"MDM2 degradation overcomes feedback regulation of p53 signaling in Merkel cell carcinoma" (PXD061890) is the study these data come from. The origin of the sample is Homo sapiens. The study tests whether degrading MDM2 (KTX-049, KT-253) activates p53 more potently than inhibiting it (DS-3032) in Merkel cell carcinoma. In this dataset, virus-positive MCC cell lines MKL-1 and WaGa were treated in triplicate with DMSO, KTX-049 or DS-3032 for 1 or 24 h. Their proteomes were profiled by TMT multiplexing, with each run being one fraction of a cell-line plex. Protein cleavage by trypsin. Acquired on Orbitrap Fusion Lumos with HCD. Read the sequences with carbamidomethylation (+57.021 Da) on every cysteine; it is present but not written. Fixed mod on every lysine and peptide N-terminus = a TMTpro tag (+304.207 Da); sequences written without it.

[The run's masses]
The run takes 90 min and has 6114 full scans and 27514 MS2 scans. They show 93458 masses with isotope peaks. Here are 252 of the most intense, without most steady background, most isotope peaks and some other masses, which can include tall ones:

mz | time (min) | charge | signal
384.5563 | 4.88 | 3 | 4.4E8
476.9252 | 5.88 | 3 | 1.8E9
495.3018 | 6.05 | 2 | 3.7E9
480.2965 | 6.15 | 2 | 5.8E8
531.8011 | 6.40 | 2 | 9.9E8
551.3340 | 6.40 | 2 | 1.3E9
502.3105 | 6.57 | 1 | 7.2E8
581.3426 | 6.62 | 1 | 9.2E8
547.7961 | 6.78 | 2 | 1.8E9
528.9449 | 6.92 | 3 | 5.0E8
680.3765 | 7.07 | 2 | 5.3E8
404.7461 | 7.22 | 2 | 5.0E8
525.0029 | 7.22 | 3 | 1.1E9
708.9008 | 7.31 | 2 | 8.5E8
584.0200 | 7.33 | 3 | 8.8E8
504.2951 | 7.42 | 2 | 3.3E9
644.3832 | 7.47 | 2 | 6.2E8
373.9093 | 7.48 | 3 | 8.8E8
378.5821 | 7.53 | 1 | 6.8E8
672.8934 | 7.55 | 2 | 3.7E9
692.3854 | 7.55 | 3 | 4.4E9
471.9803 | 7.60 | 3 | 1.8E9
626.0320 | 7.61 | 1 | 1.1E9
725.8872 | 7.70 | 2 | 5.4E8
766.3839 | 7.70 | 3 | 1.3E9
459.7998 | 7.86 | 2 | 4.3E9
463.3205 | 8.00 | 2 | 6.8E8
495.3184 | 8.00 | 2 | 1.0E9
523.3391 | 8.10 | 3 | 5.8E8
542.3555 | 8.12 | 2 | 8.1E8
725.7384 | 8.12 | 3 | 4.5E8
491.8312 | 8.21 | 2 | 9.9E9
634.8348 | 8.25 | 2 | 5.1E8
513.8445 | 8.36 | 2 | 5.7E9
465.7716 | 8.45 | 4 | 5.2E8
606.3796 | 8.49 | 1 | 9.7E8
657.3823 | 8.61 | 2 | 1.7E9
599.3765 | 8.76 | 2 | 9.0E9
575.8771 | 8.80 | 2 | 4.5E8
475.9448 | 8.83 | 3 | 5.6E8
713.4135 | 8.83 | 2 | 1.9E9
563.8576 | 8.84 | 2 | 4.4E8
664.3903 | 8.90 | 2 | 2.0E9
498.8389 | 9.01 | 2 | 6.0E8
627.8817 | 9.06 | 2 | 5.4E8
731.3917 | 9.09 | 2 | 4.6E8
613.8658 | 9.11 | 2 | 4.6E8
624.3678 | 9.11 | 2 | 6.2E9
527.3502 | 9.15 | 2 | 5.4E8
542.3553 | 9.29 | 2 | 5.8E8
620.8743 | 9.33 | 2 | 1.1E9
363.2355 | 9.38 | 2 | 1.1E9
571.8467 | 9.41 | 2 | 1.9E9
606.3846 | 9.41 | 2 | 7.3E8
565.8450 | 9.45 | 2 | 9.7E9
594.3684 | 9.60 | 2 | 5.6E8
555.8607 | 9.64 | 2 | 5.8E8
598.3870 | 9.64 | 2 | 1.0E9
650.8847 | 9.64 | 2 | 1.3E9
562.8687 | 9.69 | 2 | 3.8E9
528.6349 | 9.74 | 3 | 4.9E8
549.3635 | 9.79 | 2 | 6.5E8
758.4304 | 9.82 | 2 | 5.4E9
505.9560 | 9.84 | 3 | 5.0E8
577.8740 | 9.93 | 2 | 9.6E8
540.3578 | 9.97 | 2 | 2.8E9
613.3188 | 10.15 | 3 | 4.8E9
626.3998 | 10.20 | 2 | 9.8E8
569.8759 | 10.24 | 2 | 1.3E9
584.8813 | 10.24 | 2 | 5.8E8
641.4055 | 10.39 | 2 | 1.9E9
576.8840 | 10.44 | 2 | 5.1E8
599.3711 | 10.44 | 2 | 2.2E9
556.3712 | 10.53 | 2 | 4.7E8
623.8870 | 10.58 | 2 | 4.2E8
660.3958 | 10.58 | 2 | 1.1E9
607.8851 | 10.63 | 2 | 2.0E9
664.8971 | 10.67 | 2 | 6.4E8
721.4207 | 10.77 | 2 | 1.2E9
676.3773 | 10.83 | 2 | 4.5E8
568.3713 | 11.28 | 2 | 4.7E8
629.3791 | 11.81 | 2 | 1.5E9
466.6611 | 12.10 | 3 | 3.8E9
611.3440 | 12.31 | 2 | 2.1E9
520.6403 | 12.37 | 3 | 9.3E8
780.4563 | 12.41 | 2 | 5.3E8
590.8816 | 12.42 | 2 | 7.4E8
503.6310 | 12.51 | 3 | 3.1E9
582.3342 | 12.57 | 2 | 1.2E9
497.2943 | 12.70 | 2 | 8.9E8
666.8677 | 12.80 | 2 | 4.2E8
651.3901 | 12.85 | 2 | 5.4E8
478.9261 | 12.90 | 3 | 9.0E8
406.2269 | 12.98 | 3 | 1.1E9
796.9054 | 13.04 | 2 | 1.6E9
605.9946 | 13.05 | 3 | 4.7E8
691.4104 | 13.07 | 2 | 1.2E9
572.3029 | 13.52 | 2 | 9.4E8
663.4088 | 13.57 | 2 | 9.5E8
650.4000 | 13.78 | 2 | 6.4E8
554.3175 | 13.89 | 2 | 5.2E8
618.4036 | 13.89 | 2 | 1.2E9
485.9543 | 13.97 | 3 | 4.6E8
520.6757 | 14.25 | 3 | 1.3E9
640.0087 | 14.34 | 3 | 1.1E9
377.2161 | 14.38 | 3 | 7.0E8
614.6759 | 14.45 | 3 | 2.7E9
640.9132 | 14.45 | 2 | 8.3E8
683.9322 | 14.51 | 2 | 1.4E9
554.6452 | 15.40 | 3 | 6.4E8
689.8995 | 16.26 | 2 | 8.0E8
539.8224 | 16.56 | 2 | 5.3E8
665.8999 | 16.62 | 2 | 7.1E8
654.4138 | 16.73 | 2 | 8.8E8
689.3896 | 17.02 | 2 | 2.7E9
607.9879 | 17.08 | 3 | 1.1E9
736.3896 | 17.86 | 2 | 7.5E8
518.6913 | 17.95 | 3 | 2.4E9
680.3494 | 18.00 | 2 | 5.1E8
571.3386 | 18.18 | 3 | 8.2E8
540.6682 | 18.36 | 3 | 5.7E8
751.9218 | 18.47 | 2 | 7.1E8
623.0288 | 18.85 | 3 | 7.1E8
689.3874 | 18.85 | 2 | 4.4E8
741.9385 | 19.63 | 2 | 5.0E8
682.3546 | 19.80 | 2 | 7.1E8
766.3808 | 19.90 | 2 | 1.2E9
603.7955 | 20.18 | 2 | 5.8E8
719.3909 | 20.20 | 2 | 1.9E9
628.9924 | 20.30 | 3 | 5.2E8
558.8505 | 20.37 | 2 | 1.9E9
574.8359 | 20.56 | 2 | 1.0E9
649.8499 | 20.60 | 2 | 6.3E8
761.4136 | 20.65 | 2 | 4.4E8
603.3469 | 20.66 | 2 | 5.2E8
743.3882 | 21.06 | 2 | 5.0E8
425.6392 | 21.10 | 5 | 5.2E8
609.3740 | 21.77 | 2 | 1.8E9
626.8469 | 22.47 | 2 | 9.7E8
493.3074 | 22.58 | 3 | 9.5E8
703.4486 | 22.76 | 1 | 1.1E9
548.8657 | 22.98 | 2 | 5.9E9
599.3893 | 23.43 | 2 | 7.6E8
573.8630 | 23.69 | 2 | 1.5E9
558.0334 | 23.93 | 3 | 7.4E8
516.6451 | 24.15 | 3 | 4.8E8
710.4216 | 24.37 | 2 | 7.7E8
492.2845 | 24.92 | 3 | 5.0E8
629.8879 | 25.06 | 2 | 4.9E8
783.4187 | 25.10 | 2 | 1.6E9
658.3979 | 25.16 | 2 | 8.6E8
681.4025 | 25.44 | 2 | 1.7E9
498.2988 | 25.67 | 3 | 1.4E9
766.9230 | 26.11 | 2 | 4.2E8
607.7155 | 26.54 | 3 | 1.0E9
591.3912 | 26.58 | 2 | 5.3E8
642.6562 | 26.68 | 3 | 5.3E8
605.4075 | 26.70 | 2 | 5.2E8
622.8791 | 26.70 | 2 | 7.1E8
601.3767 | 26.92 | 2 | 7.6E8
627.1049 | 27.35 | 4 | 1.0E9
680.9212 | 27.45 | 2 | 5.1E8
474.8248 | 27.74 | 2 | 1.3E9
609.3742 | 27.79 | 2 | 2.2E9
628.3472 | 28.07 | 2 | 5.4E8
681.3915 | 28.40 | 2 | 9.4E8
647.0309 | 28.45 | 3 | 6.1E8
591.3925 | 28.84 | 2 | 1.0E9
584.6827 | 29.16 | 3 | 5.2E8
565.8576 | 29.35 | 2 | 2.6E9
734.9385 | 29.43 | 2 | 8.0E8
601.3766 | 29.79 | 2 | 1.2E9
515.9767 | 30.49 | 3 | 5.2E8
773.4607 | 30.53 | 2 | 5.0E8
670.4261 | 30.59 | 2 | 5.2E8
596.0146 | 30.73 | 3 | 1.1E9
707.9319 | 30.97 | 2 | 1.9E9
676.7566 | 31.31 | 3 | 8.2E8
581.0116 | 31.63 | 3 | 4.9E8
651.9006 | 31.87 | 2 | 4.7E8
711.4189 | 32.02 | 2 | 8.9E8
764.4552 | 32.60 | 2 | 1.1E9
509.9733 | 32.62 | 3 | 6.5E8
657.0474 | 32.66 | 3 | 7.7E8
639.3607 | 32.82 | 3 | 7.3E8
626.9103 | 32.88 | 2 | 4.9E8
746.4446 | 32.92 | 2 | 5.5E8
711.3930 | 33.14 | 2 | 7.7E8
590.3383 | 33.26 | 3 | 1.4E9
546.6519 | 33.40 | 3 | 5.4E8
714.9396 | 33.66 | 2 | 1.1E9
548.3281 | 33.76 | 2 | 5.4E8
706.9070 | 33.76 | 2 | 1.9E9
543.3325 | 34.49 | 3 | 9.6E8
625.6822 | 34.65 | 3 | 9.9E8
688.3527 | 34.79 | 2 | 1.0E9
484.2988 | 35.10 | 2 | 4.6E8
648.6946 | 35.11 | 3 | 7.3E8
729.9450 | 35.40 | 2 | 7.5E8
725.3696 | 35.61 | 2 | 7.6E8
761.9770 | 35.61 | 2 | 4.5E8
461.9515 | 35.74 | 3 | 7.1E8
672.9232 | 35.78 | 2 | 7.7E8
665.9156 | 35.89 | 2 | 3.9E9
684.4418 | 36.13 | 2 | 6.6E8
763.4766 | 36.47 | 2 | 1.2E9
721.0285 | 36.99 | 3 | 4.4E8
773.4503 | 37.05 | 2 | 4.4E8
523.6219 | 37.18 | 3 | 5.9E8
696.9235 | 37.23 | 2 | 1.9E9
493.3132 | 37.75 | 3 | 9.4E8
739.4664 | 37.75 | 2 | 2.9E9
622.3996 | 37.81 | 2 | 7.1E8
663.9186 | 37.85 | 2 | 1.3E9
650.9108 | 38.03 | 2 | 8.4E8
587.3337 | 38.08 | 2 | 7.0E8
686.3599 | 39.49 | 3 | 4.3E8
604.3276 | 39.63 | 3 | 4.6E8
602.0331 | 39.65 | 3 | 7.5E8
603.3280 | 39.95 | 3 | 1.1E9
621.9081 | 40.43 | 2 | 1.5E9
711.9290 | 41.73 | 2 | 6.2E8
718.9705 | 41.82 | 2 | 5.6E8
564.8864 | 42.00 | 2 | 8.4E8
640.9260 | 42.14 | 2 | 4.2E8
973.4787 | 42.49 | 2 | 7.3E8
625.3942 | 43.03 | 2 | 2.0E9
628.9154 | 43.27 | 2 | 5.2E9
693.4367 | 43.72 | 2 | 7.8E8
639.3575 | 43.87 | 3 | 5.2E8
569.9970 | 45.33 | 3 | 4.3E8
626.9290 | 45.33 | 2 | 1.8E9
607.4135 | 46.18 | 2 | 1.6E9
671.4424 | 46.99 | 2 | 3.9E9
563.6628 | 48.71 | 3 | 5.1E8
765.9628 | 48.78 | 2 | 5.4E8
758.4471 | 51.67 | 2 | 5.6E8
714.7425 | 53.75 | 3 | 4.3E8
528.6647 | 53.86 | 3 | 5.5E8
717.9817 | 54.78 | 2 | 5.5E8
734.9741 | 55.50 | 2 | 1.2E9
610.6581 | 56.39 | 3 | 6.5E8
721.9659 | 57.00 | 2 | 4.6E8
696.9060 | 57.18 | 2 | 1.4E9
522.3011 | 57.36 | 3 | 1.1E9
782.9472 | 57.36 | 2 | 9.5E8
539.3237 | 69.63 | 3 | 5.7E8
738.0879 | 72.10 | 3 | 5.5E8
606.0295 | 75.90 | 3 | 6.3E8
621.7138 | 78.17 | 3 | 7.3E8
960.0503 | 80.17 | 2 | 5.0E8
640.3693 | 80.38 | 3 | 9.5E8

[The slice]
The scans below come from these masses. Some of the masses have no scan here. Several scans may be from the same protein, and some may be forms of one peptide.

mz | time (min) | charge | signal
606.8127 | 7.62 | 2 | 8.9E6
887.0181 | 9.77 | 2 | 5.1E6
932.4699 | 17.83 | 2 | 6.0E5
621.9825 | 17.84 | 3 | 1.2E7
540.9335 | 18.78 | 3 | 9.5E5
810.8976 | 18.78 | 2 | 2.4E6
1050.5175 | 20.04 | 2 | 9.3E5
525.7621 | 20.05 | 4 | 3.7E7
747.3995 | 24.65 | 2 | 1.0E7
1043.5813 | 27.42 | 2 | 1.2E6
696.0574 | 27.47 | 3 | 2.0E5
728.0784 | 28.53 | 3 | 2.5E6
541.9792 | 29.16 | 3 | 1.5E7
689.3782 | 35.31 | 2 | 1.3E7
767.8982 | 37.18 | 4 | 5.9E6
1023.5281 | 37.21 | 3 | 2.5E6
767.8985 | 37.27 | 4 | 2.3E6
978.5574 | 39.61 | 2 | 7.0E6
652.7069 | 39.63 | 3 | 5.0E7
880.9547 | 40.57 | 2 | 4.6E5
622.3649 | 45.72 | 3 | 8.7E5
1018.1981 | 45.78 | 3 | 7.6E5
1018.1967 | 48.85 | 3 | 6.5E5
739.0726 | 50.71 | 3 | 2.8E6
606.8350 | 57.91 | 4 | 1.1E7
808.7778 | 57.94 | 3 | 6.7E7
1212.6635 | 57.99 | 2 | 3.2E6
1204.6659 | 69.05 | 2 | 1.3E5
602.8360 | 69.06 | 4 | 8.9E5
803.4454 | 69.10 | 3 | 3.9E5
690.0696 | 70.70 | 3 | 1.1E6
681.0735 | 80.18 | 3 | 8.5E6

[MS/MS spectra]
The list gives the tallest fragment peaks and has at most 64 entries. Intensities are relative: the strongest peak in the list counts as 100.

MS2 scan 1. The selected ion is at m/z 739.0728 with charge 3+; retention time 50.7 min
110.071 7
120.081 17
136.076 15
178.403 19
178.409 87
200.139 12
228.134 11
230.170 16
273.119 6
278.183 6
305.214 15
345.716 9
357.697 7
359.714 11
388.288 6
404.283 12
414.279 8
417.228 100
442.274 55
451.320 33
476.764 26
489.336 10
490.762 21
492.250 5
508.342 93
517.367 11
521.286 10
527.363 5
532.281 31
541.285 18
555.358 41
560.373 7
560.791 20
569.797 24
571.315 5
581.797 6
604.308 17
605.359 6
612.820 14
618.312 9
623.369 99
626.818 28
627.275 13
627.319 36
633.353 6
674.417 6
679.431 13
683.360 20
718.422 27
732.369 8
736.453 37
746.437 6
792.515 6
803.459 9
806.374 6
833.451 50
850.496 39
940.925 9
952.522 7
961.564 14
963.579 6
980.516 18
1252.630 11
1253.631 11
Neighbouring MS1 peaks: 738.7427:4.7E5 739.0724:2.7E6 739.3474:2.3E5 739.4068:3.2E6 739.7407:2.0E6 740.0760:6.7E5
Matched peaks:
451.320  y1
508.342  y2
623.369  y3
736.453  y4
850.496  y5
963.579  y6
442.274  b1
555.358  b2
278.183  b2^2
718.422  b3
359.714  b3^2
833.451  b4
417.228  b4^2
980.516  b5
490.762  b5^2
541.285  b6^2
569.797  b7^2
1252.630  b8
626.818  b8^2
683.360  b9^2
605.359  y3-18
532.281  b6-18^2
560.791  b7-18^2
414.279  a1
527.363  a2
952.522  a5
200.139  internal NL-28
228.134  internal NL
273.119  internal TGN
110.071  immonium H
120.081  immonium F
136.076  immonium Y
305.214  whole tag
627.319  b8^2 13C
1253.631  b8 13C
Leading candidate: HLYDFTGNLNLDGK
Assignment confidence: very strong

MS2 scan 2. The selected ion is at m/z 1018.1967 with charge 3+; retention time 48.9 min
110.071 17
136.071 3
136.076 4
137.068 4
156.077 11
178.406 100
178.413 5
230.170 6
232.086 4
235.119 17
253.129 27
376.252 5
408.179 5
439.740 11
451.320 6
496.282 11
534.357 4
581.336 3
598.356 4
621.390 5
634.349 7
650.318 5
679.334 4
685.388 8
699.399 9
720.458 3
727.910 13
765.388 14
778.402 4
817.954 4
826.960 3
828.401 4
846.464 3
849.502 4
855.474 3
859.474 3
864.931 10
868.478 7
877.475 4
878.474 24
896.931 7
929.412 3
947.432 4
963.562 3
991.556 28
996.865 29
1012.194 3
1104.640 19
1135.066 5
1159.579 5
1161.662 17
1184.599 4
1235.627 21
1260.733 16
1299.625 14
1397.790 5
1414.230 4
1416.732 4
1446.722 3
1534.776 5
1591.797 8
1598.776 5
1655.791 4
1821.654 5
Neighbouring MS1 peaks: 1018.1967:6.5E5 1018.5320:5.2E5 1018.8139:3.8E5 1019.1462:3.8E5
Matched peaks:
451.320  y1
598.356  y2
685.388  y3
1299.625  y8
650.318  y8^2
1598.776  y11
1655.791  y12
828.401  y12^2
896.931  y13^2
376.252  b1
634.349  b4
765.388  b5
878.474  b6
991.556  b7
1104.640  b8
1161.662  b9
1260.733  b10
1397.790  b11
699.399  b11^2
727.910  b12^2
826.960  b14^2
877.475  b15^2
1135.066  b19^2
1184.599  b20^2
534.357  y2-64
621.390  y3-64
720.458  y4-64
849.502  y5-64
1235.627  y8-64
1534.776  y11-64
1591.797  y12-64
864.931  y13-64^2
817.954  b14-18^2
868.478  b15-18^2
963.562  a7
996.865  parent-64^3
1012.194  parent-18^3
110.071  immonium H
Leading candidate: AGSNMLLIGVHGPTTPCEEVSM[+15.9949]K
Assignment confidence: very strong

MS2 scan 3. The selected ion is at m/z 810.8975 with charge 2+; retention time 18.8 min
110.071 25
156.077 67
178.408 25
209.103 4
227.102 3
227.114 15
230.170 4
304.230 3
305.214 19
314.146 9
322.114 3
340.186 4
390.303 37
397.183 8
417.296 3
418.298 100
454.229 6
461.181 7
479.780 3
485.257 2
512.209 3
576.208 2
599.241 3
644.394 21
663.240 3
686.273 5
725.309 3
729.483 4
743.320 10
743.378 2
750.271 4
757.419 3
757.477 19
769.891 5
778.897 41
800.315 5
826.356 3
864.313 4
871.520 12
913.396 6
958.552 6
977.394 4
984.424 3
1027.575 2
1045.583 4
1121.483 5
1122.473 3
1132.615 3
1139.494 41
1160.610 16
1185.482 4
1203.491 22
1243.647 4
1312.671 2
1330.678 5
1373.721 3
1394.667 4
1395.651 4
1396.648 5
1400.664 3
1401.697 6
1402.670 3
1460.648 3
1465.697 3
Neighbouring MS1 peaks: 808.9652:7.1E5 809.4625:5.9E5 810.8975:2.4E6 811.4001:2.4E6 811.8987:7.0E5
Matched peaks:
156.077  y1
227.114  y2
314.146  y3
461.181  y4
576.208  y5
663.240  y6
750.271  y7
864.313  y8
977.394  y9
1203.491  y11
418.298  b1
644.394  b3
757.477  b4
871.520  b5
958.552  b6
1045.583  b7
1160.610  b8
1394.667  b10
209.103  y2-18
397.183  y4-64
512.209  y5-64
599.241  y6-64
686.273  y7-64
800.315  y8-64
913.396  y9-64
1139.494  y11-64
1185.482  y11-18
1027.575  b7-18
1243.647  b9-64
1330.678  b10-64
390.303  a1
729.483  a4
1132.615  a8
778.897  parent-64^2
227.102  internal PE
340.186  internal PEI
454.229  internal PEIN
110.071  immonium H
305.214  whole tag
Leading candidate: IPEINSSDM[+15.9949]SAH
Assignment confidence: very strong

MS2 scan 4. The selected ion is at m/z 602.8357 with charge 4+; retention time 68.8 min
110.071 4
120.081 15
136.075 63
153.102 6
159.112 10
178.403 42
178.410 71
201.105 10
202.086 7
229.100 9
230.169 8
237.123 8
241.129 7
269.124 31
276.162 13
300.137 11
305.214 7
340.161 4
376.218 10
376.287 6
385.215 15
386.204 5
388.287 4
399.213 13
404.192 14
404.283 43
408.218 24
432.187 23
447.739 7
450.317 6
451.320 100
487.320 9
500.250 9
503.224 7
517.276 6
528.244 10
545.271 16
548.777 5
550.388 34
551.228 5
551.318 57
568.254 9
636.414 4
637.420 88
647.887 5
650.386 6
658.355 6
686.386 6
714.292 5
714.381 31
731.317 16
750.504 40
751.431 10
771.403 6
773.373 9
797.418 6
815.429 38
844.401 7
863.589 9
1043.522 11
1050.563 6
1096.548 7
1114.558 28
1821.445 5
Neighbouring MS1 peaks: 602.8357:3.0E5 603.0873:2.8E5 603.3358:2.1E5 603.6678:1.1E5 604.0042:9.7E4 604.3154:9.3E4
Matched peaks:
451.320  y1
550.388  y2
637.420  y3
750.504  y4
863.589  y5
647.887  y9^2
404.283  b1
551.318  b2
714.381  b3
815.429  b4
1043.522  b6
1114.558  b7
487.320  b2-64
650.386  b3-64
751.431  b4-64
797.418  b4-18
1050.563  b7-64
1096.548  b7-18
376.287  a1
686.386  a3
201.105  internal PM-28
229.100  internal PM
269.124  internal PGN
300.137  internal PMA
340.161  internal APGN
432.187  internal PGNY
545.271  internal PGNYL
568.254  internal PMAPGN
658.355  internal PGNYLI
136.075  immonium Y
305.214  whole tag
Leading candidate: VM[+15.9949]YTPMAPGNYLISVK
Assignment confidence: very strong

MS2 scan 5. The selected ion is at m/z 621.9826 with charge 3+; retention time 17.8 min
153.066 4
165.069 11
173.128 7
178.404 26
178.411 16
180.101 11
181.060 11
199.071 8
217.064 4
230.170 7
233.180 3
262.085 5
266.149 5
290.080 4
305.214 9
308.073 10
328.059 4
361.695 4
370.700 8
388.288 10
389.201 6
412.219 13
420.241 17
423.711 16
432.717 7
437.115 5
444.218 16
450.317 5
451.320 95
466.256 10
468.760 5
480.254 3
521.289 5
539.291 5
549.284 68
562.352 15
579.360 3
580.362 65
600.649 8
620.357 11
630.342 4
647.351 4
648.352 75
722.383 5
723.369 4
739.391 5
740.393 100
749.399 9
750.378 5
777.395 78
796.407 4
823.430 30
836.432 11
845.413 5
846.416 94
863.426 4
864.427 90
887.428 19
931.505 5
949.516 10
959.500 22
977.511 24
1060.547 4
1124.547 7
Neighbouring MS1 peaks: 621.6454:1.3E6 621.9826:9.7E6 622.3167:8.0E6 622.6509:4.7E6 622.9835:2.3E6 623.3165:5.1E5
Matched peaks:
451.320  y1
580.362  y2
740.393  y3
370.700  y3^2
887.428  y4
444.218  y4^2
420.241  b1
549.284  b2
648.352  b3
777.395  b4
864.427  b5
977.511  b6
1124.547  b7
562.352  y2-18
722.383  y3-18
723.369  y3-17
361.695  y3-18^2
823.430  y4-64
412.219  y4-64^2
630.342  b3-18
846.416  b5-18
959.500  b6-18
1060.547  b7-64
521.289  a2
620.357  a3
749.399  a4
836.432  a5
949.516  a6
600.649  parent-64^3
262.085  internal CE-28
290.080  internal CE
308.073  internal M[+15.9949]C
437.115  internal M[+15.9949]CE
305.214  whole tag
Leading candidate: DEVESLM[+15.9949]CEK
Assignment confidence: very strong

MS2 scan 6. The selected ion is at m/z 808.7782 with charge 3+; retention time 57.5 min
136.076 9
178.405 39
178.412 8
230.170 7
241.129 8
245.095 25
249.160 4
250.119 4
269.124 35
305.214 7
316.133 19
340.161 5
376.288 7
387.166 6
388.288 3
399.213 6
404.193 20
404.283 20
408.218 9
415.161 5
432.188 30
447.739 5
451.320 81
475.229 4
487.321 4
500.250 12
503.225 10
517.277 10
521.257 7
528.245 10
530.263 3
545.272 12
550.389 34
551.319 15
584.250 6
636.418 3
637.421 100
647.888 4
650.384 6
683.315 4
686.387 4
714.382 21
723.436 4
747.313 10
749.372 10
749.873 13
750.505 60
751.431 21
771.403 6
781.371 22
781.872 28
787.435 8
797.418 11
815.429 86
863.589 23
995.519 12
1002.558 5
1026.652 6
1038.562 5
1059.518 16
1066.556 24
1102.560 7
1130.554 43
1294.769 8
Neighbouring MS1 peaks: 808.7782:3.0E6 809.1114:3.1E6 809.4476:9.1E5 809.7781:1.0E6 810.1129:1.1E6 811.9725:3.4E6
Compared with scan 4, the neutral mass is about 16.00 Da heavier. Shared peaks include scan 4's b3, b4, y1, y2, y3, y4, y5 and y9^2. Moved by the same mass: that scan's b6 to 1059.518, b7 to 1130.554.
Matched peaks:
451.320  y1
550.389  y2
637.421  y3
750.505  y4
863.589  y5
1026.652  y6
1294.769  y9
647.888  y9^2
404.283  b1
551.319  b2
714.382  b3
815.429  b4
1059.518  b6
1130.554  b7
487.321  b2-64
650.384  b3-64
751.431  b4-64
797.418  b4-18
995.519  b6-64
1066.556  b7-64
376.288  a1
686.387  a3
787.435  a4
1102.560  a7
245.095  internal PM[+15.9949]
269.124  internal PGN
316.133  internal PM[+15.9949]A
340.161  internal APGN
432.188  internal PGNY
545.272  internal PGNYL
584.250  internal PM[+15.9949]APGN
136.076  immonium Y
305.214  whole tag
Leading candidate: VM[+15.9949]YTPM[+15.9949]APGNYLISVK
Assignment confidence: very strong

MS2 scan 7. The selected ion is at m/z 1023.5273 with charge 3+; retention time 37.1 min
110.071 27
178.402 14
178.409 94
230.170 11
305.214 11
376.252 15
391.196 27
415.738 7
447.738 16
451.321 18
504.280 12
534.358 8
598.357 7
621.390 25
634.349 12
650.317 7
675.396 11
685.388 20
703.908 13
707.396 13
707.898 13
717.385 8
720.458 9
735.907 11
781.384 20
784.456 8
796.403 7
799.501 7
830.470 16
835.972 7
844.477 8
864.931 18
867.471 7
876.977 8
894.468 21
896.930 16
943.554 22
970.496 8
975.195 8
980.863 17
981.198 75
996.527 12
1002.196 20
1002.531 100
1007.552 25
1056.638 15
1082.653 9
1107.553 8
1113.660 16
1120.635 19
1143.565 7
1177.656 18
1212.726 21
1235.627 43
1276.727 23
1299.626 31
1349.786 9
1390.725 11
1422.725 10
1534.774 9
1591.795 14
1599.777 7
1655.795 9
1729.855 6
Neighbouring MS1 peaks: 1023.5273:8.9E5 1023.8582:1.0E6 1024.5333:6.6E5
Relative to scan 2, this peptide measures about 15.99 Da heavier. The peaks in common include scan 2's b4, y1, y2, y3, y8, y8^2, y12 and y13^2. Moved by the same mass: scan 2's b5 to 781.384, b6 to 894.468, b7 to 1007.552, b8 to 1120.635, b9 to 1177.656.
Matched peaks:
451.321  y1
598.357  y2
685.388  y3
784.456  y4
1299.626  y8
650.317  y8^2
1655.795  y12
896.930  y13^2
376.252  b1
634.349  b4
781.384  b5
894.468  b6
1007.552  b7
1120.635  b8
1177.656  b9
1276.727  b10
707.396  b11^2
735.907  b12^2
534.358  y2-64
621.390  y3-64
720.458  y4-64
1235.627  y8-64
1534.774  y11-64
1591.795  y12-64
864.931  y13-64^2
717.385  b5-64
830.470  b6-64
943.554  b7-64
1056.638  b8-64
1113.660  b9-64
1212.726  b10-64
1349.786  b11-64
1002.196  parent-64^3
110.071  immonium H
305.214  whole tag
707.898  b11^2 13C
Leading candidate: AGSNM[+15.9949]LLIGVHGPTTPCEEVSM[+15.9949]K
Assignment confidence: very strong

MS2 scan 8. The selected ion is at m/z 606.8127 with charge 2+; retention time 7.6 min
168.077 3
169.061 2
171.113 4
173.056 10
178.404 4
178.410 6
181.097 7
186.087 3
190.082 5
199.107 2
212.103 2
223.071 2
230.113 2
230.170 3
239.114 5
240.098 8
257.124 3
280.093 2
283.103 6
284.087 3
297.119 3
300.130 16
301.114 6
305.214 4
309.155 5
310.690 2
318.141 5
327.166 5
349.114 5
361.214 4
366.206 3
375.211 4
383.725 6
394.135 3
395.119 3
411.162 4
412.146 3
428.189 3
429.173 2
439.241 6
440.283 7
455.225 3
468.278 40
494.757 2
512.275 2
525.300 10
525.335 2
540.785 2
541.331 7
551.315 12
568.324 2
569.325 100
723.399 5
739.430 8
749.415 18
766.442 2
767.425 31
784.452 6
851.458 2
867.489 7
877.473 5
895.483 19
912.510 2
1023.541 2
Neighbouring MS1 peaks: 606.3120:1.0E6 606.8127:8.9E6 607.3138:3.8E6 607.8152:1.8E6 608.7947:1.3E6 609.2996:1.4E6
Matched peaks:
190.082  y2
318.141  y3
468.278  b1
569.325  b2
767.425  b4
895.483  b5
1023.541  b6
173.056  y2-17
300.130  y3-18
301.114  y3-17
428.189  y4-18
429.173  y4-17
551.315  b2-18
749.415  b4-18
877.473  b5-18
440.283  a1
541.331  a2
739.430  a4
867.489  a5
171.113  internal TP-28
181.097  internal TP-18
186.087  internal QG
199.107  internal TP
212.103  internal TQ-18
230.113  internal TQ
257.124  internal QQ
309.155  internal PTQ-18
327.166  internal PTQ
455.225  internal PTQQ
305.214  whole tag
Leading candidate: YTPTQQGN
Assignment confidence: very strong

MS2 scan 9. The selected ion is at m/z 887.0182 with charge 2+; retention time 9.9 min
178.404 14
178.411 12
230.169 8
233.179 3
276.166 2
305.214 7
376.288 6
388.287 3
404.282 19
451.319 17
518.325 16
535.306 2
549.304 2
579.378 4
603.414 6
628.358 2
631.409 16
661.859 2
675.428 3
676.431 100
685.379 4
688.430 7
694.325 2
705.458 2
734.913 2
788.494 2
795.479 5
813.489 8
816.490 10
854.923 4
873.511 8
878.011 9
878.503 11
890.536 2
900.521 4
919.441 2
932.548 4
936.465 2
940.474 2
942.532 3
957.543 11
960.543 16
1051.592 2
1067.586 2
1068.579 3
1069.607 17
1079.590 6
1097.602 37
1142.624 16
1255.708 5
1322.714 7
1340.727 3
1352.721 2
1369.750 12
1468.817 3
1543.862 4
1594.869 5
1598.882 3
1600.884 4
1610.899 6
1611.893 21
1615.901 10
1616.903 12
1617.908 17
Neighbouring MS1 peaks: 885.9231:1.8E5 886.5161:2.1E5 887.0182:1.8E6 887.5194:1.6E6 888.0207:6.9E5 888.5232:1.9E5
Matched peaks:
451.319  y1
579.378  y2
676.431  y3
813.489  y4
900.521  y5
957.543  y6
1142.624  y8
1255.708  y9
628.358  y9^2
1369.750  y10
685.379  y10^2
404.282  b1
518.325  b2
631.409  b3
688.430  b4
816.490  b5
873.511  b6
960.543  b7
1097.602  b8
549.304  b8^2
1322.714  b10
661.859  b10^2
795.479  y4-18
1067.586  y7-18
1068.579  y7-17
1352.721  y10-17
942.532  b7-18
1079.590  b8-18
376.288  a1
603.414  a3
788.494  a5
932.548  a7
1069.607  a8
878.011  parent-18^2
878.503  parent-17^2
305.214  whole tag
Leading candidate: VNIGQGSHPQK
Assignment confidence: very strong

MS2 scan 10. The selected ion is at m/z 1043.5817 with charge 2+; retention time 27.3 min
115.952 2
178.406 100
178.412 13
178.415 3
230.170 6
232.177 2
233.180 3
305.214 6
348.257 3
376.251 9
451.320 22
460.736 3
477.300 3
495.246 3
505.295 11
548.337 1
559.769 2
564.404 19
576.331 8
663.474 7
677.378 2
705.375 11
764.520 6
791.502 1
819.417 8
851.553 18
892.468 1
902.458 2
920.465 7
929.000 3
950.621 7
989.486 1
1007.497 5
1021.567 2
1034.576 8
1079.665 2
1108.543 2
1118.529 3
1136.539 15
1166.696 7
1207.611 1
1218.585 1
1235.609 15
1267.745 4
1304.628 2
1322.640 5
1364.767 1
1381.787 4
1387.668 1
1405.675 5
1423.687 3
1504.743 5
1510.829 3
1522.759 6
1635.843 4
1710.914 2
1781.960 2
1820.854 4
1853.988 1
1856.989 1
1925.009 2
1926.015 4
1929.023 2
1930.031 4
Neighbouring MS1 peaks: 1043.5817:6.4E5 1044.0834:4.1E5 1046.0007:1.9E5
Matched peaks:
451.320  y1
564.404  y2
663.474  y3
764.520  y4
851.553  y5
950.621  y6
1079.665  y7
1166.696  y8
1267.745  y9
1381.787  y10
1510.829  y11
1710.914  y13
376.251  b1
505.295  b2
576.331  b3
705.375  b4
819.417  b5
920.465  b6
1007.497  b7
1136.539  b8
1235.609  b9
1322.640  b10
1423.687  b11
1522.759  b12
1635.843  b13
1364.767  y10-17
902.458  b6-18
989.486  b7-18
1118.529  b8-18
1218.585  b9-17
1304.628  b10-18
1405.675  b11-18
1504.743  b12-18
348.257  a1
477.300  a2
548.337  a3
677.378  a4
892.468  a6
1108.543  a8
1207.611  a9
1034.576  parent-18^2
305.214  whole tag
Leading candidate: AEAENTSEVSTVLK
Assignment confidence: very strong

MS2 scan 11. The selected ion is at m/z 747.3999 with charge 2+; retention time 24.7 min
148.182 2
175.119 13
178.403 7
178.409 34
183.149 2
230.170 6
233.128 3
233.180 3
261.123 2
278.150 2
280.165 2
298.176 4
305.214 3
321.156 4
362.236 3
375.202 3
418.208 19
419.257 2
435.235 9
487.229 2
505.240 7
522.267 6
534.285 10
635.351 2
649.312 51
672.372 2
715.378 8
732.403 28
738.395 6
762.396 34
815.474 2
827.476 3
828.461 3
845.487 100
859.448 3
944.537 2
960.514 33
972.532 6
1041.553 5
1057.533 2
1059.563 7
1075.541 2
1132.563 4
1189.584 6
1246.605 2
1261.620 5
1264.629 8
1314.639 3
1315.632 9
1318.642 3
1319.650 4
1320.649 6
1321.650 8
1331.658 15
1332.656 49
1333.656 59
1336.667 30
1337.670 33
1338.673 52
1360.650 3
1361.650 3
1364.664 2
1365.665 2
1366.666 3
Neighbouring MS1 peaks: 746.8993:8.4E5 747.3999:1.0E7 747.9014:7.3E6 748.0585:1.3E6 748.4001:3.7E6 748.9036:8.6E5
Matched peaks:
175.119  y1
435.235  y3
522.267  y4
635.351  y5
732.403  y6
845.487  y7
960.514  y8
1075.541  y9
1132.563  y10
362.236  b1
419.257  b2
534.285  b3
649.312  b4
762.396  b5
859.448  b6
972.532  b7
1059.563  b8
321.156  y2-17
418.208  y3-17
505.240  y4-17
715.378  y6-17
827.476  y7-18
828.461  y7-17
1057.533  y9-18
1041.553  b8-18
944.537  a7
738.395  parent-18^2
233.128  internal PY-28
261.123  internal PY
280.165  internal PLS-18
298.176  internal PLS
305.214  whole tag
Leading candidate: GGDDIPLSPYR
Assignment confidence: very strong

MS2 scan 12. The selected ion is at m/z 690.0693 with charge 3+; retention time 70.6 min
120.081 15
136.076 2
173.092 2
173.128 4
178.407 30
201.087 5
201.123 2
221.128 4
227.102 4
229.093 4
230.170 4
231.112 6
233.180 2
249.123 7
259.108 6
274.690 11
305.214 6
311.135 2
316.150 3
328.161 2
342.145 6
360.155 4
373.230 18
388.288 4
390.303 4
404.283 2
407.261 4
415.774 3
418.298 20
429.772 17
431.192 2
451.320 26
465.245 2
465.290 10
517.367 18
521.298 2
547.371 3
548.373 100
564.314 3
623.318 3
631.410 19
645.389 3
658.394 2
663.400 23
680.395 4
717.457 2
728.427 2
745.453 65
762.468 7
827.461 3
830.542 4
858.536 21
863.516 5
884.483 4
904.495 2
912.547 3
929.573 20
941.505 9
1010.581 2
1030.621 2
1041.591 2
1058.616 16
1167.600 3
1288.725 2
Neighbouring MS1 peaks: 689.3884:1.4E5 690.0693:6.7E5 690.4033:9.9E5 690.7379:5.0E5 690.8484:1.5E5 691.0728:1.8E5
Matched peaks:
451.320  y1
548.373  y2
274.690  y2^2
663.400  y3
762.468  y4
863.516  y5
1010.581  y6
418.298  b1
517.367  b2
631.410  b3
745.453  b4
858.536  b5
929.573  b6
1058.616  b7
645.389  y3-18
728.427  b4-17
912.547  b6-17
1041.591  b7-17
1288.725  b9-18
390.303  a1
717.457  a4
830.542  a5
1030.621  a7
173.092  internal AE-28
173.128  internal TV-28
201.087  internal AE
201.123  internal TV
221.128  internal FT-28
229.093  internal NN
231.112  internal FT-18
249.123  internal FT
316.150  internal TVD
328.161  internal VNN
120.081  immonium F
305.214  whole tag
Leading candidate: IVNNLAEFTVDPK
Assignment confidence: very strong

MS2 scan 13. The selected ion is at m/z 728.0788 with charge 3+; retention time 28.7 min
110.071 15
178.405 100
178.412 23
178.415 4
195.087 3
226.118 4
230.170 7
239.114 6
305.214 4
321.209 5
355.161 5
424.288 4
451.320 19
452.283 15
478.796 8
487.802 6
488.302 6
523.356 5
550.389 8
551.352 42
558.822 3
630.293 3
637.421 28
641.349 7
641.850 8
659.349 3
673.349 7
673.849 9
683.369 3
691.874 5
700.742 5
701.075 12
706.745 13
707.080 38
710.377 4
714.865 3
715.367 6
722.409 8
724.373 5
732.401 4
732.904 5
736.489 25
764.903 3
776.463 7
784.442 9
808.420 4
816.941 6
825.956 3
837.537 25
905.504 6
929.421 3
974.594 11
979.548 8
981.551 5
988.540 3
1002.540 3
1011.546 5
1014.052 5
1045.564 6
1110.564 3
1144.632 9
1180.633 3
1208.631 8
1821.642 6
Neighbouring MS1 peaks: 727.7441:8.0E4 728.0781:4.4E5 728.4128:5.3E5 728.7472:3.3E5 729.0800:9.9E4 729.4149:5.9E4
Matched peaks:
451.320  y1
550.389  y2
637.421  y3
736.489  y4
837.537  y5
974.594  y6
487.802  y6^2
452.283  b1
551.352  b2
776.463  b4
905.504  b5
1208.631  b8
673.349  b9^2
478.796  y6-18^2
988.540  b6-64
1045.564  b7-64
1144.632  b8-64
714.865  b10-18^2
424.288  a1
523.356  a2
1180.633  a8
706.745  parent-64^3
722.409  parent-17^3
226.118  internal PQ
239.114  internal HT
355.161  internal PQE
110.071  immonium H
305.214  whole tag
488.302  y6^2 13C
673.849  b9^2 13C
Leading candidate: FVPQEM[+15.9949]GVHTVSVK
Assignment confidence: very strong

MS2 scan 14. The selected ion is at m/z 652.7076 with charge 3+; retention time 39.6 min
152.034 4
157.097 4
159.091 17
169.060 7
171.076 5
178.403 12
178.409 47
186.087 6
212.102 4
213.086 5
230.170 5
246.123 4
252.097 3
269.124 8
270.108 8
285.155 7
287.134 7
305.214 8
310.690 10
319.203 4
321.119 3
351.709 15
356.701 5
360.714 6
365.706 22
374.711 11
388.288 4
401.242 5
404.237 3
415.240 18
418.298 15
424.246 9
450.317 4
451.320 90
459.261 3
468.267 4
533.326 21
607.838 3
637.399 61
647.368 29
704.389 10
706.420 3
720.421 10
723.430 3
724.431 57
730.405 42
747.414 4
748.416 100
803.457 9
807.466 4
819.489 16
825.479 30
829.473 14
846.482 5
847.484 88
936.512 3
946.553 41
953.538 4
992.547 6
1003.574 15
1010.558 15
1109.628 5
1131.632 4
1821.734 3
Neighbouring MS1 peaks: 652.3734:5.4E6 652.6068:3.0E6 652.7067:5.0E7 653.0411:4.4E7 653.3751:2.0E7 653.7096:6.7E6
Matched peaks:
451.320  y1
637.399  y2
319.203  y2^2
724.431  y3
825.479  y4
953.538  y5
1010.558  y6
1109.628  y7
418.298  b1
533.326  b2
647.368  b3
748.416  b4
847.484  b5
946.553  b6
1003.574  b7
1131.632  b8
310.690  y2-17^2
706.420  y3-18
807.466  y4-18
404.237  y4-18^2
936.512  y5-17
468.267  y5-18^2
992.547  y6-18
730.405  b4-18
829.473  b5-18
720.421  a4
819.489  a5
157.097  internal VG
186.087  internal GQ
269.124  internal GQT-18
285.155  internal VGQ
287.134  internal GQT
159.091  immonium W
305.214  whole tag
Leading candidate: LDNTVVGQTSWK
Assignment confidence: very strong

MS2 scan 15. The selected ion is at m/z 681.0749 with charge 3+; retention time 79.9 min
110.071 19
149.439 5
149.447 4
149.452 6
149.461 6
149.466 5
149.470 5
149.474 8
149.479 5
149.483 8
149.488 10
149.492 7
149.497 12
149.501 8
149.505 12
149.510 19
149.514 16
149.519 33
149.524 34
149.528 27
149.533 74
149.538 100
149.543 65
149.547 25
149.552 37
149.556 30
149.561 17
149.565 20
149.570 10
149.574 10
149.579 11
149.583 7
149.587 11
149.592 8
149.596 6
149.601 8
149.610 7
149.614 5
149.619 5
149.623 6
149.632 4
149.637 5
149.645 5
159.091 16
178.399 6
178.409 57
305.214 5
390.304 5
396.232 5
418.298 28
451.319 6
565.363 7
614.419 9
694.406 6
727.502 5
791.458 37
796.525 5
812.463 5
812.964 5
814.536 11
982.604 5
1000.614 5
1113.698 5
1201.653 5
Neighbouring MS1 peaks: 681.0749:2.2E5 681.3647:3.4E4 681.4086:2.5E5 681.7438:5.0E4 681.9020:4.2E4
Matched peaks:
451.319  y1
565.363  y2
694.406  y3
791.458  y4
396.232  y4^2
812.463  y11^2
418.298  b1
614.419  b3
727.502  b4
814.536  b5
1000.614  b6
1113.698  b7
796.525  b5-18
982.604  b6-18
390.304  a1
110.071  immonium H
159.091  immonium W
305.214  whole tag
812.964  y11^2 13C
Leading candidate: IPVLSWIHPENK
Assignment confidence: very strong

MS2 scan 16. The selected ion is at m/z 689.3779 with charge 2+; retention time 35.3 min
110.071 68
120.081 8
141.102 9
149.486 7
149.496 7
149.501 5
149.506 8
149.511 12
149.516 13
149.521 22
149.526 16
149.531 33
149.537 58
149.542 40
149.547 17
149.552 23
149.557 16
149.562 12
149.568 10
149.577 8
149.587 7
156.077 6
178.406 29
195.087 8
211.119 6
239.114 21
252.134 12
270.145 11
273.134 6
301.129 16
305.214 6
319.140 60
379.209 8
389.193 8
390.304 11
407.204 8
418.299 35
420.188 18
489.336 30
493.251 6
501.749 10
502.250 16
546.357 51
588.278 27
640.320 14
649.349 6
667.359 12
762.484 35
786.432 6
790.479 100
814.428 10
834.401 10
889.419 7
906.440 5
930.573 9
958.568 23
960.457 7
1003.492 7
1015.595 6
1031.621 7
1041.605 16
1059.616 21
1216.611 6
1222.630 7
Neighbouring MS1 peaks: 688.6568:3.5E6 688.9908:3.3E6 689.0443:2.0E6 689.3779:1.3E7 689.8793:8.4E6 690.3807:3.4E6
Matched peaks:
319.140  y2
420.188  y3
588.278  y5
889.419  y8
960.457  y9
418.299  b1
489.336  b2
546.357  b3
790.479  b5
958.568  b7
1059.616  b8
301.129  y2-18
1041.605  b8-18
390.304  a1
762.484  a5
930.573  a7
1031.621  a8
211.119  internal TH-28
239.114  internal TH
252.134  internal PAT-18
270.145  internal PAT
407.204  internal PATH
110.071  immonium H
120.081  immonium F
305.214  whole tag
Leading candidate: LAGPFPATHY
Assignment confidence: very strong

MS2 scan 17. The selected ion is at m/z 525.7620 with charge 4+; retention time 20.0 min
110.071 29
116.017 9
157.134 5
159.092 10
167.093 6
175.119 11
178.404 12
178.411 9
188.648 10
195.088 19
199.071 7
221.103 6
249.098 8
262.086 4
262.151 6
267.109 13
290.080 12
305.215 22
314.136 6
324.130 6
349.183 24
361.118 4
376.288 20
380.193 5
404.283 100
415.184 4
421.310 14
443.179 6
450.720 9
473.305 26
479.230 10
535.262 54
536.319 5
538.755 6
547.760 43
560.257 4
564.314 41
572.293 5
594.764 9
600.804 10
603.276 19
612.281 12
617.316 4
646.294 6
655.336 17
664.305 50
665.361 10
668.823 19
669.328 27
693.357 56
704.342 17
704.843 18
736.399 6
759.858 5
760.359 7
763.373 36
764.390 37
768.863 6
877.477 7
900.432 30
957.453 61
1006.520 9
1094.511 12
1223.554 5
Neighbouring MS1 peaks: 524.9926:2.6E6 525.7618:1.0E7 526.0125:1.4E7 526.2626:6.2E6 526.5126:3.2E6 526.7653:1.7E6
Matched peaks:
175.119  y1
262.151  y2
349.183  y3
535.262  y4
664.305  y5
763.373  y6
900.432  y7
450.720  y7^2
957.453  y8
479.230  y8^2
1094.511  y9
547.760  y9^2
1223.554  y10
612.281  y10^2
668.823  y11^2
704.342  y12^2
768.863  y13^2
404.283  b1
564.314  b2
693.357  b3
764.390  b4
877.477  b5
1006.520  b6
572.293  b7^2
600.804  b8^2
669.328  b9^2
646.294  y5-18
538.755  y9-18^2
603.276  y10-18^2
759.858  y13-18^2
376.288  a1
536.319  a2
665.361  a3
736.399  a4
167.093  internal HG-28
195.088  internal HG
249.098  internal EH-18
262.086  internal CE-28
267.109  internal EH
290.080  internal CE
324.130  internal EHG
361.118  internal CEA
380.193  internal LEH
110.071  immonium H
159.092  immonium W
305.215  whole tag
704.843  y12^2 13C
760.359  y13-18^2 13C
Leading candidate: VCEALEHGHVEWSSR
Assignment confidence: very strong

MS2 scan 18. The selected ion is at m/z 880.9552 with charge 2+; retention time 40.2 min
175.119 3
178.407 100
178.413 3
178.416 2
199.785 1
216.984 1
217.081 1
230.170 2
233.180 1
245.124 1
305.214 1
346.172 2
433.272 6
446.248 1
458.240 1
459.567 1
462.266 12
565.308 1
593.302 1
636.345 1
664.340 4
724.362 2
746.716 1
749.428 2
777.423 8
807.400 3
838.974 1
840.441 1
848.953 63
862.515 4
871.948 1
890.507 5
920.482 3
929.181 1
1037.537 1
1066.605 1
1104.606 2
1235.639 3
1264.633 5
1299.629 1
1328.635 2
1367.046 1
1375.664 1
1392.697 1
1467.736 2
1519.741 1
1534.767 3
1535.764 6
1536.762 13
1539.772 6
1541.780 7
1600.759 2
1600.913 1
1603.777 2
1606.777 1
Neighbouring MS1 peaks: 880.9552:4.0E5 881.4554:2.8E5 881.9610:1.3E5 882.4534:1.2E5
Matched peaks:
175.119  y1
462.266  y4
724.362  y6
1328.635  y11
433.272  b1
593.302  b2
664.340  b3
777.423  b4
890.507  b5
1037.537  b6
1299.629  b8
245.124  y2-17
346.172  y3-17
807.400  y7-64
920.482  y8-64
1104.606  y10-64
1264.633  y11-64
1235.639  b8-64
565.308  a2
636.345  a3
749.428  a4
862.515  a5
848.953  parent-64^2
871.948  parent-18^2
305.214  whole tag
Leading candidate: QCAIIM[+15.9949]FDVTSR
Assignment confidence: very strong

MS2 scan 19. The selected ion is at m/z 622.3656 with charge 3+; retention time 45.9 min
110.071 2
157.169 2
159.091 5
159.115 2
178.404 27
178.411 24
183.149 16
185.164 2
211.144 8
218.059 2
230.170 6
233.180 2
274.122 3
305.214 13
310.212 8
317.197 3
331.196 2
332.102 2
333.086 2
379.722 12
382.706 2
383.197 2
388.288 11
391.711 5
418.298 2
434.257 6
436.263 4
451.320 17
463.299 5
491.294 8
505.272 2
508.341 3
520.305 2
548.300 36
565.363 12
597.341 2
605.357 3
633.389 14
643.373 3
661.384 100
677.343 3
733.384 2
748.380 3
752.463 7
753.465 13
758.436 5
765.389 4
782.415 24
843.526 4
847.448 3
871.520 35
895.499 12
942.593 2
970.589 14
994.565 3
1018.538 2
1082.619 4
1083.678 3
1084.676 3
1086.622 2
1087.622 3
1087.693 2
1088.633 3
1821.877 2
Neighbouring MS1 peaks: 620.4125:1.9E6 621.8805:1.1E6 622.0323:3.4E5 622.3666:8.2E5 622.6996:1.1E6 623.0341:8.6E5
Matched peaks:
451.320  y1
565.363  y2
782.415  y4
391.711  y4^2
895.499  y5
994.565  y6
434.257  b1
548.300  b2
661.384  b3
758.436  b4
871.520  b5
970.589  b6
1083.678  b7
605.357  y3-17
765.389  y4-17
383.197  y4-17^2
643.373  b3-18
520.305  a2
633.389  a3
843.526  a5
942.593  a6
183.149  internal IP-28
211.144  internal IP
218.059  internal CG
274.122  internal LC
310.212  internal PIV
332.102  internal CGN
305.214  whole tag
1084.676  b7 13C
Leading candidate: ENIPIVLCGNK
Assignment confidence: very strong

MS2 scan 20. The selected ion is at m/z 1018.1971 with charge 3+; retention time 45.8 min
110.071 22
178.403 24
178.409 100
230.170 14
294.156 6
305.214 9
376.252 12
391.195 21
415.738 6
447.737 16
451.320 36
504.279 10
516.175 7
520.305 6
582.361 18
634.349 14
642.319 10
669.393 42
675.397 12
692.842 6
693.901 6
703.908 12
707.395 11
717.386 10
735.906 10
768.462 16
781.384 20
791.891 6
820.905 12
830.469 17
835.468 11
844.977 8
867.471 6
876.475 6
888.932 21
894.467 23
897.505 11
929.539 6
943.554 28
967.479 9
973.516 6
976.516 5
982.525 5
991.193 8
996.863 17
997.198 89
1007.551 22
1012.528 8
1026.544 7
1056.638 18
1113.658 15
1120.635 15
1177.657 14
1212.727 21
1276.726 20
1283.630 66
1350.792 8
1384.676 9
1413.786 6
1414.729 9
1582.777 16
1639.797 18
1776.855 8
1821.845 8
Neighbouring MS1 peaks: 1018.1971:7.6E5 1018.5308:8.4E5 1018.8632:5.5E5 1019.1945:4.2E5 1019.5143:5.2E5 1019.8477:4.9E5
Same precursor as scan 2, but 3 min earlier. A modification may sit on another residue here, which would move the fragments between the two sites. Shared peaks include that scan's b1, b4 and y1.
Matched peaks:
451.320  y1
582.361  y2
669.393  y3
768.462  y4
897.505  y5
1026.544  y6
1283.630  y8
642.319  y8^2
1384.676  y9
692.842  y9^2
1582.777  y11
791.891  y11^2
1639.797  y12
1776.855  y13
888.932  y13^2
376.252  b1
520.305  b3
634.349  b4
781.384  b5
894.467  b6
1007.551  b7
1120.635  b8
1177.657  b9
1276.726  b10
1413.786  b11
707.395  b11^2
735.906  b12^2
717.386  b5-64
830.469  b6-64
943.554  b7-64
1056.638  b8-64
1113.658  b9-64
1212.727  b10-64
876.475  b15-18^2
996.863  parent-64^3
1012.528  parent-17^3
294.156  internal GVH
516.175  internal PCEE
110.071  immonium H
305.214  whole tag
Leading candidate: AGSNM[+15.9949]LLIGVHGPTTPCEEVSMK
Assignment confidence: very strong

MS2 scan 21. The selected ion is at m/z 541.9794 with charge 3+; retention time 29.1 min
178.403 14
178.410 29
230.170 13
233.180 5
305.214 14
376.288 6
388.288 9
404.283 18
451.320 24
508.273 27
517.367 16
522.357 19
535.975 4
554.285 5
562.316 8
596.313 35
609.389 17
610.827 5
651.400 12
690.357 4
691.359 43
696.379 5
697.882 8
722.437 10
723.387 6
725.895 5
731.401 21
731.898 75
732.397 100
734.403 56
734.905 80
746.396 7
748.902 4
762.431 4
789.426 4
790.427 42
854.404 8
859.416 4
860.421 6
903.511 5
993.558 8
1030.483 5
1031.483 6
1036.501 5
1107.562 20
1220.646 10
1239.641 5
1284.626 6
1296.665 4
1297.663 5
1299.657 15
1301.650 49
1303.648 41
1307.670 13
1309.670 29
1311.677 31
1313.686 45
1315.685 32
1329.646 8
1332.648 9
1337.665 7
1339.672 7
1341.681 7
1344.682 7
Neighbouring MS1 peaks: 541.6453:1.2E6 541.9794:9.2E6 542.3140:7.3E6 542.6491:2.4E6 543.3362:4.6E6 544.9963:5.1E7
Matched peaks:
451.320  y1
609.389  y3
746.396  y4
1107.562  y7
554.285  y7^2
1220.646  y8
610.827  y8^2
404.283  b1
517.367  b2
376.288  a1
535.975  parent-18^3
305.214  whole tag
Leading candidate: VLPTYDASK and a sodium ion in place of a proton (+21.982 Da), position not fixed by the fragments
Assignment confidence: weak

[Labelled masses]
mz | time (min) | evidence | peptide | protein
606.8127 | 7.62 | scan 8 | YTPTQQGN | FLNB
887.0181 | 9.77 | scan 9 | VNIGQGSHPQK | FLNB
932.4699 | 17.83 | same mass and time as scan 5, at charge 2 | DEVESLM[+15.9949]CEK | PKN1
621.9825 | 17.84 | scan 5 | DEVESLM[+15.9949]CEK | PKN1
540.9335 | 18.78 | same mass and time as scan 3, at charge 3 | IPEINSSDM[+15.9949]SAH | FLNB
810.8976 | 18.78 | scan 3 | IPEINSSDM[+15.9949]SAH | FLNB
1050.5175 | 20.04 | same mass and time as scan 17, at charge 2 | VCEALEHGHVEWSSR | OGFOD1
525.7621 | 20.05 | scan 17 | VCEALEHGHVEWSSR | OGFOD1
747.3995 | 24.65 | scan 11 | GGDDIPLSPYR | FLNB
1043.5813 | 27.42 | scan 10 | AEAENTSEVSTVLK | PKN1
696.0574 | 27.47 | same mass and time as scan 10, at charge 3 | AEAENTSEVSTVLK | PKN1
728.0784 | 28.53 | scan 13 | FVPQEM[+15.9949]GVHTVSVK | FLNB
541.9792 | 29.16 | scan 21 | VLPTYDASK plus a sodium ion in place of a proton (+21.982 Da), site not determined (only a guess) | FLNB, if the peptide is right
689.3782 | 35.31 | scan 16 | LAGPFPATHY | PKN1
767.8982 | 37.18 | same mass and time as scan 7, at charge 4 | AGSNM[+15.9949]LLIGVHGPTTPCEEVSM[+15.9949]K | FLNB
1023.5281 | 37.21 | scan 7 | AGSNM[+15.9949]LLIGVHGPTTPCEEVSM[+15.9949]K | FLNB
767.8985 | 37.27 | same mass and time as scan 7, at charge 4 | AGSNM[+15.9949]LLIGVHGPTTPCEEVSM[+15.9949]K | FLNB
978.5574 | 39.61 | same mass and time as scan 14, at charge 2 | LDNTVVGQTSWK | PKN1 (or a close relative)
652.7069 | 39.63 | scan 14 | LDNTVVGQTSWK | PKN1 (or a close relative)
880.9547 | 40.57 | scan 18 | QCAIIM[+15.9949]FDVTSR | RAN
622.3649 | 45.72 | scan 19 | ENIPIVLCGNK | RAN
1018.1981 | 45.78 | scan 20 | AGSNM[+15.9949]LLIGVHGPTTPCEEVSMK | FLNB
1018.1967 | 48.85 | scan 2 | AGSNMLLIGVHGPTTPCEEVSM[+15.9949]K | FLNB
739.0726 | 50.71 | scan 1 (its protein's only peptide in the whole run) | HLYDFTGNLNLDGK | ATP8A2 (rests on one peptide)
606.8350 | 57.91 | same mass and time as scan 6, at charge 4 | VM[+15.9949]YTPM[+15.9949]APGNYLISVK | FLNB
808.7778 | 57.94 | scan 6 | VM[+15.9949]YTPM[+15.9949]APGNYLISVK | FLNB
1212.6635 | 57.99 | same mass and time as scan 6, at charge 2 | VM[+15.9949]YTPM[+15.9949]APGNYLISVK | FLNB
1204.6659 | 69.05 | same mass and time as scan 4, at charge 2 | VM[+15.9949]YTPMAPGNYLISVK | FLNB
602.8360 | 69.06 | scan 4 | VM[+15.9949]YTPMAPGNYLISVK | FLNB
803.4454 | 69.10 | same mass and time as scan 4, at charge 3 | VM[+15.9949]YTPMAPGNYLISVK | FLNB
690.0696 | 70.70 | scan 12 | IVNNLAEFTVDPK | FLNB
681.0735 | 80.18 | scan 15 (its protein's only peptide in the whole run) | IPVLSWIHPENK | MTM1 (rests on one peptide)

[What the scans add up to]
- Scans 2, 3, 4, 6, 7, 8, 9, 11, 12, 13 and 20: 8 peptides of Filamin-B (FLNB, O75369). These scans cover residues 661-673, 734-744, 910-917, 1595-1605, 2121-2132, 2157-2170, 2440-2455 and 2540-2562 of its 2602 residues. Scan 21 may belong here too.
- Scans 5, 10, 14 and 16: 4 peptides of Serine/threonine-protein kinase N1 (PKN1, Q16512). These scans cover residues 304-313, 383-408 and 655-664 of its 942 residues. 1 of the peptides could also come from a close relative.
- Scans 18 and 19: 2 peptides of GTP-binding nuclear protein Ran (RAN, P62826). These scans cover residues 84-95 and 113-123 of its 216 residues.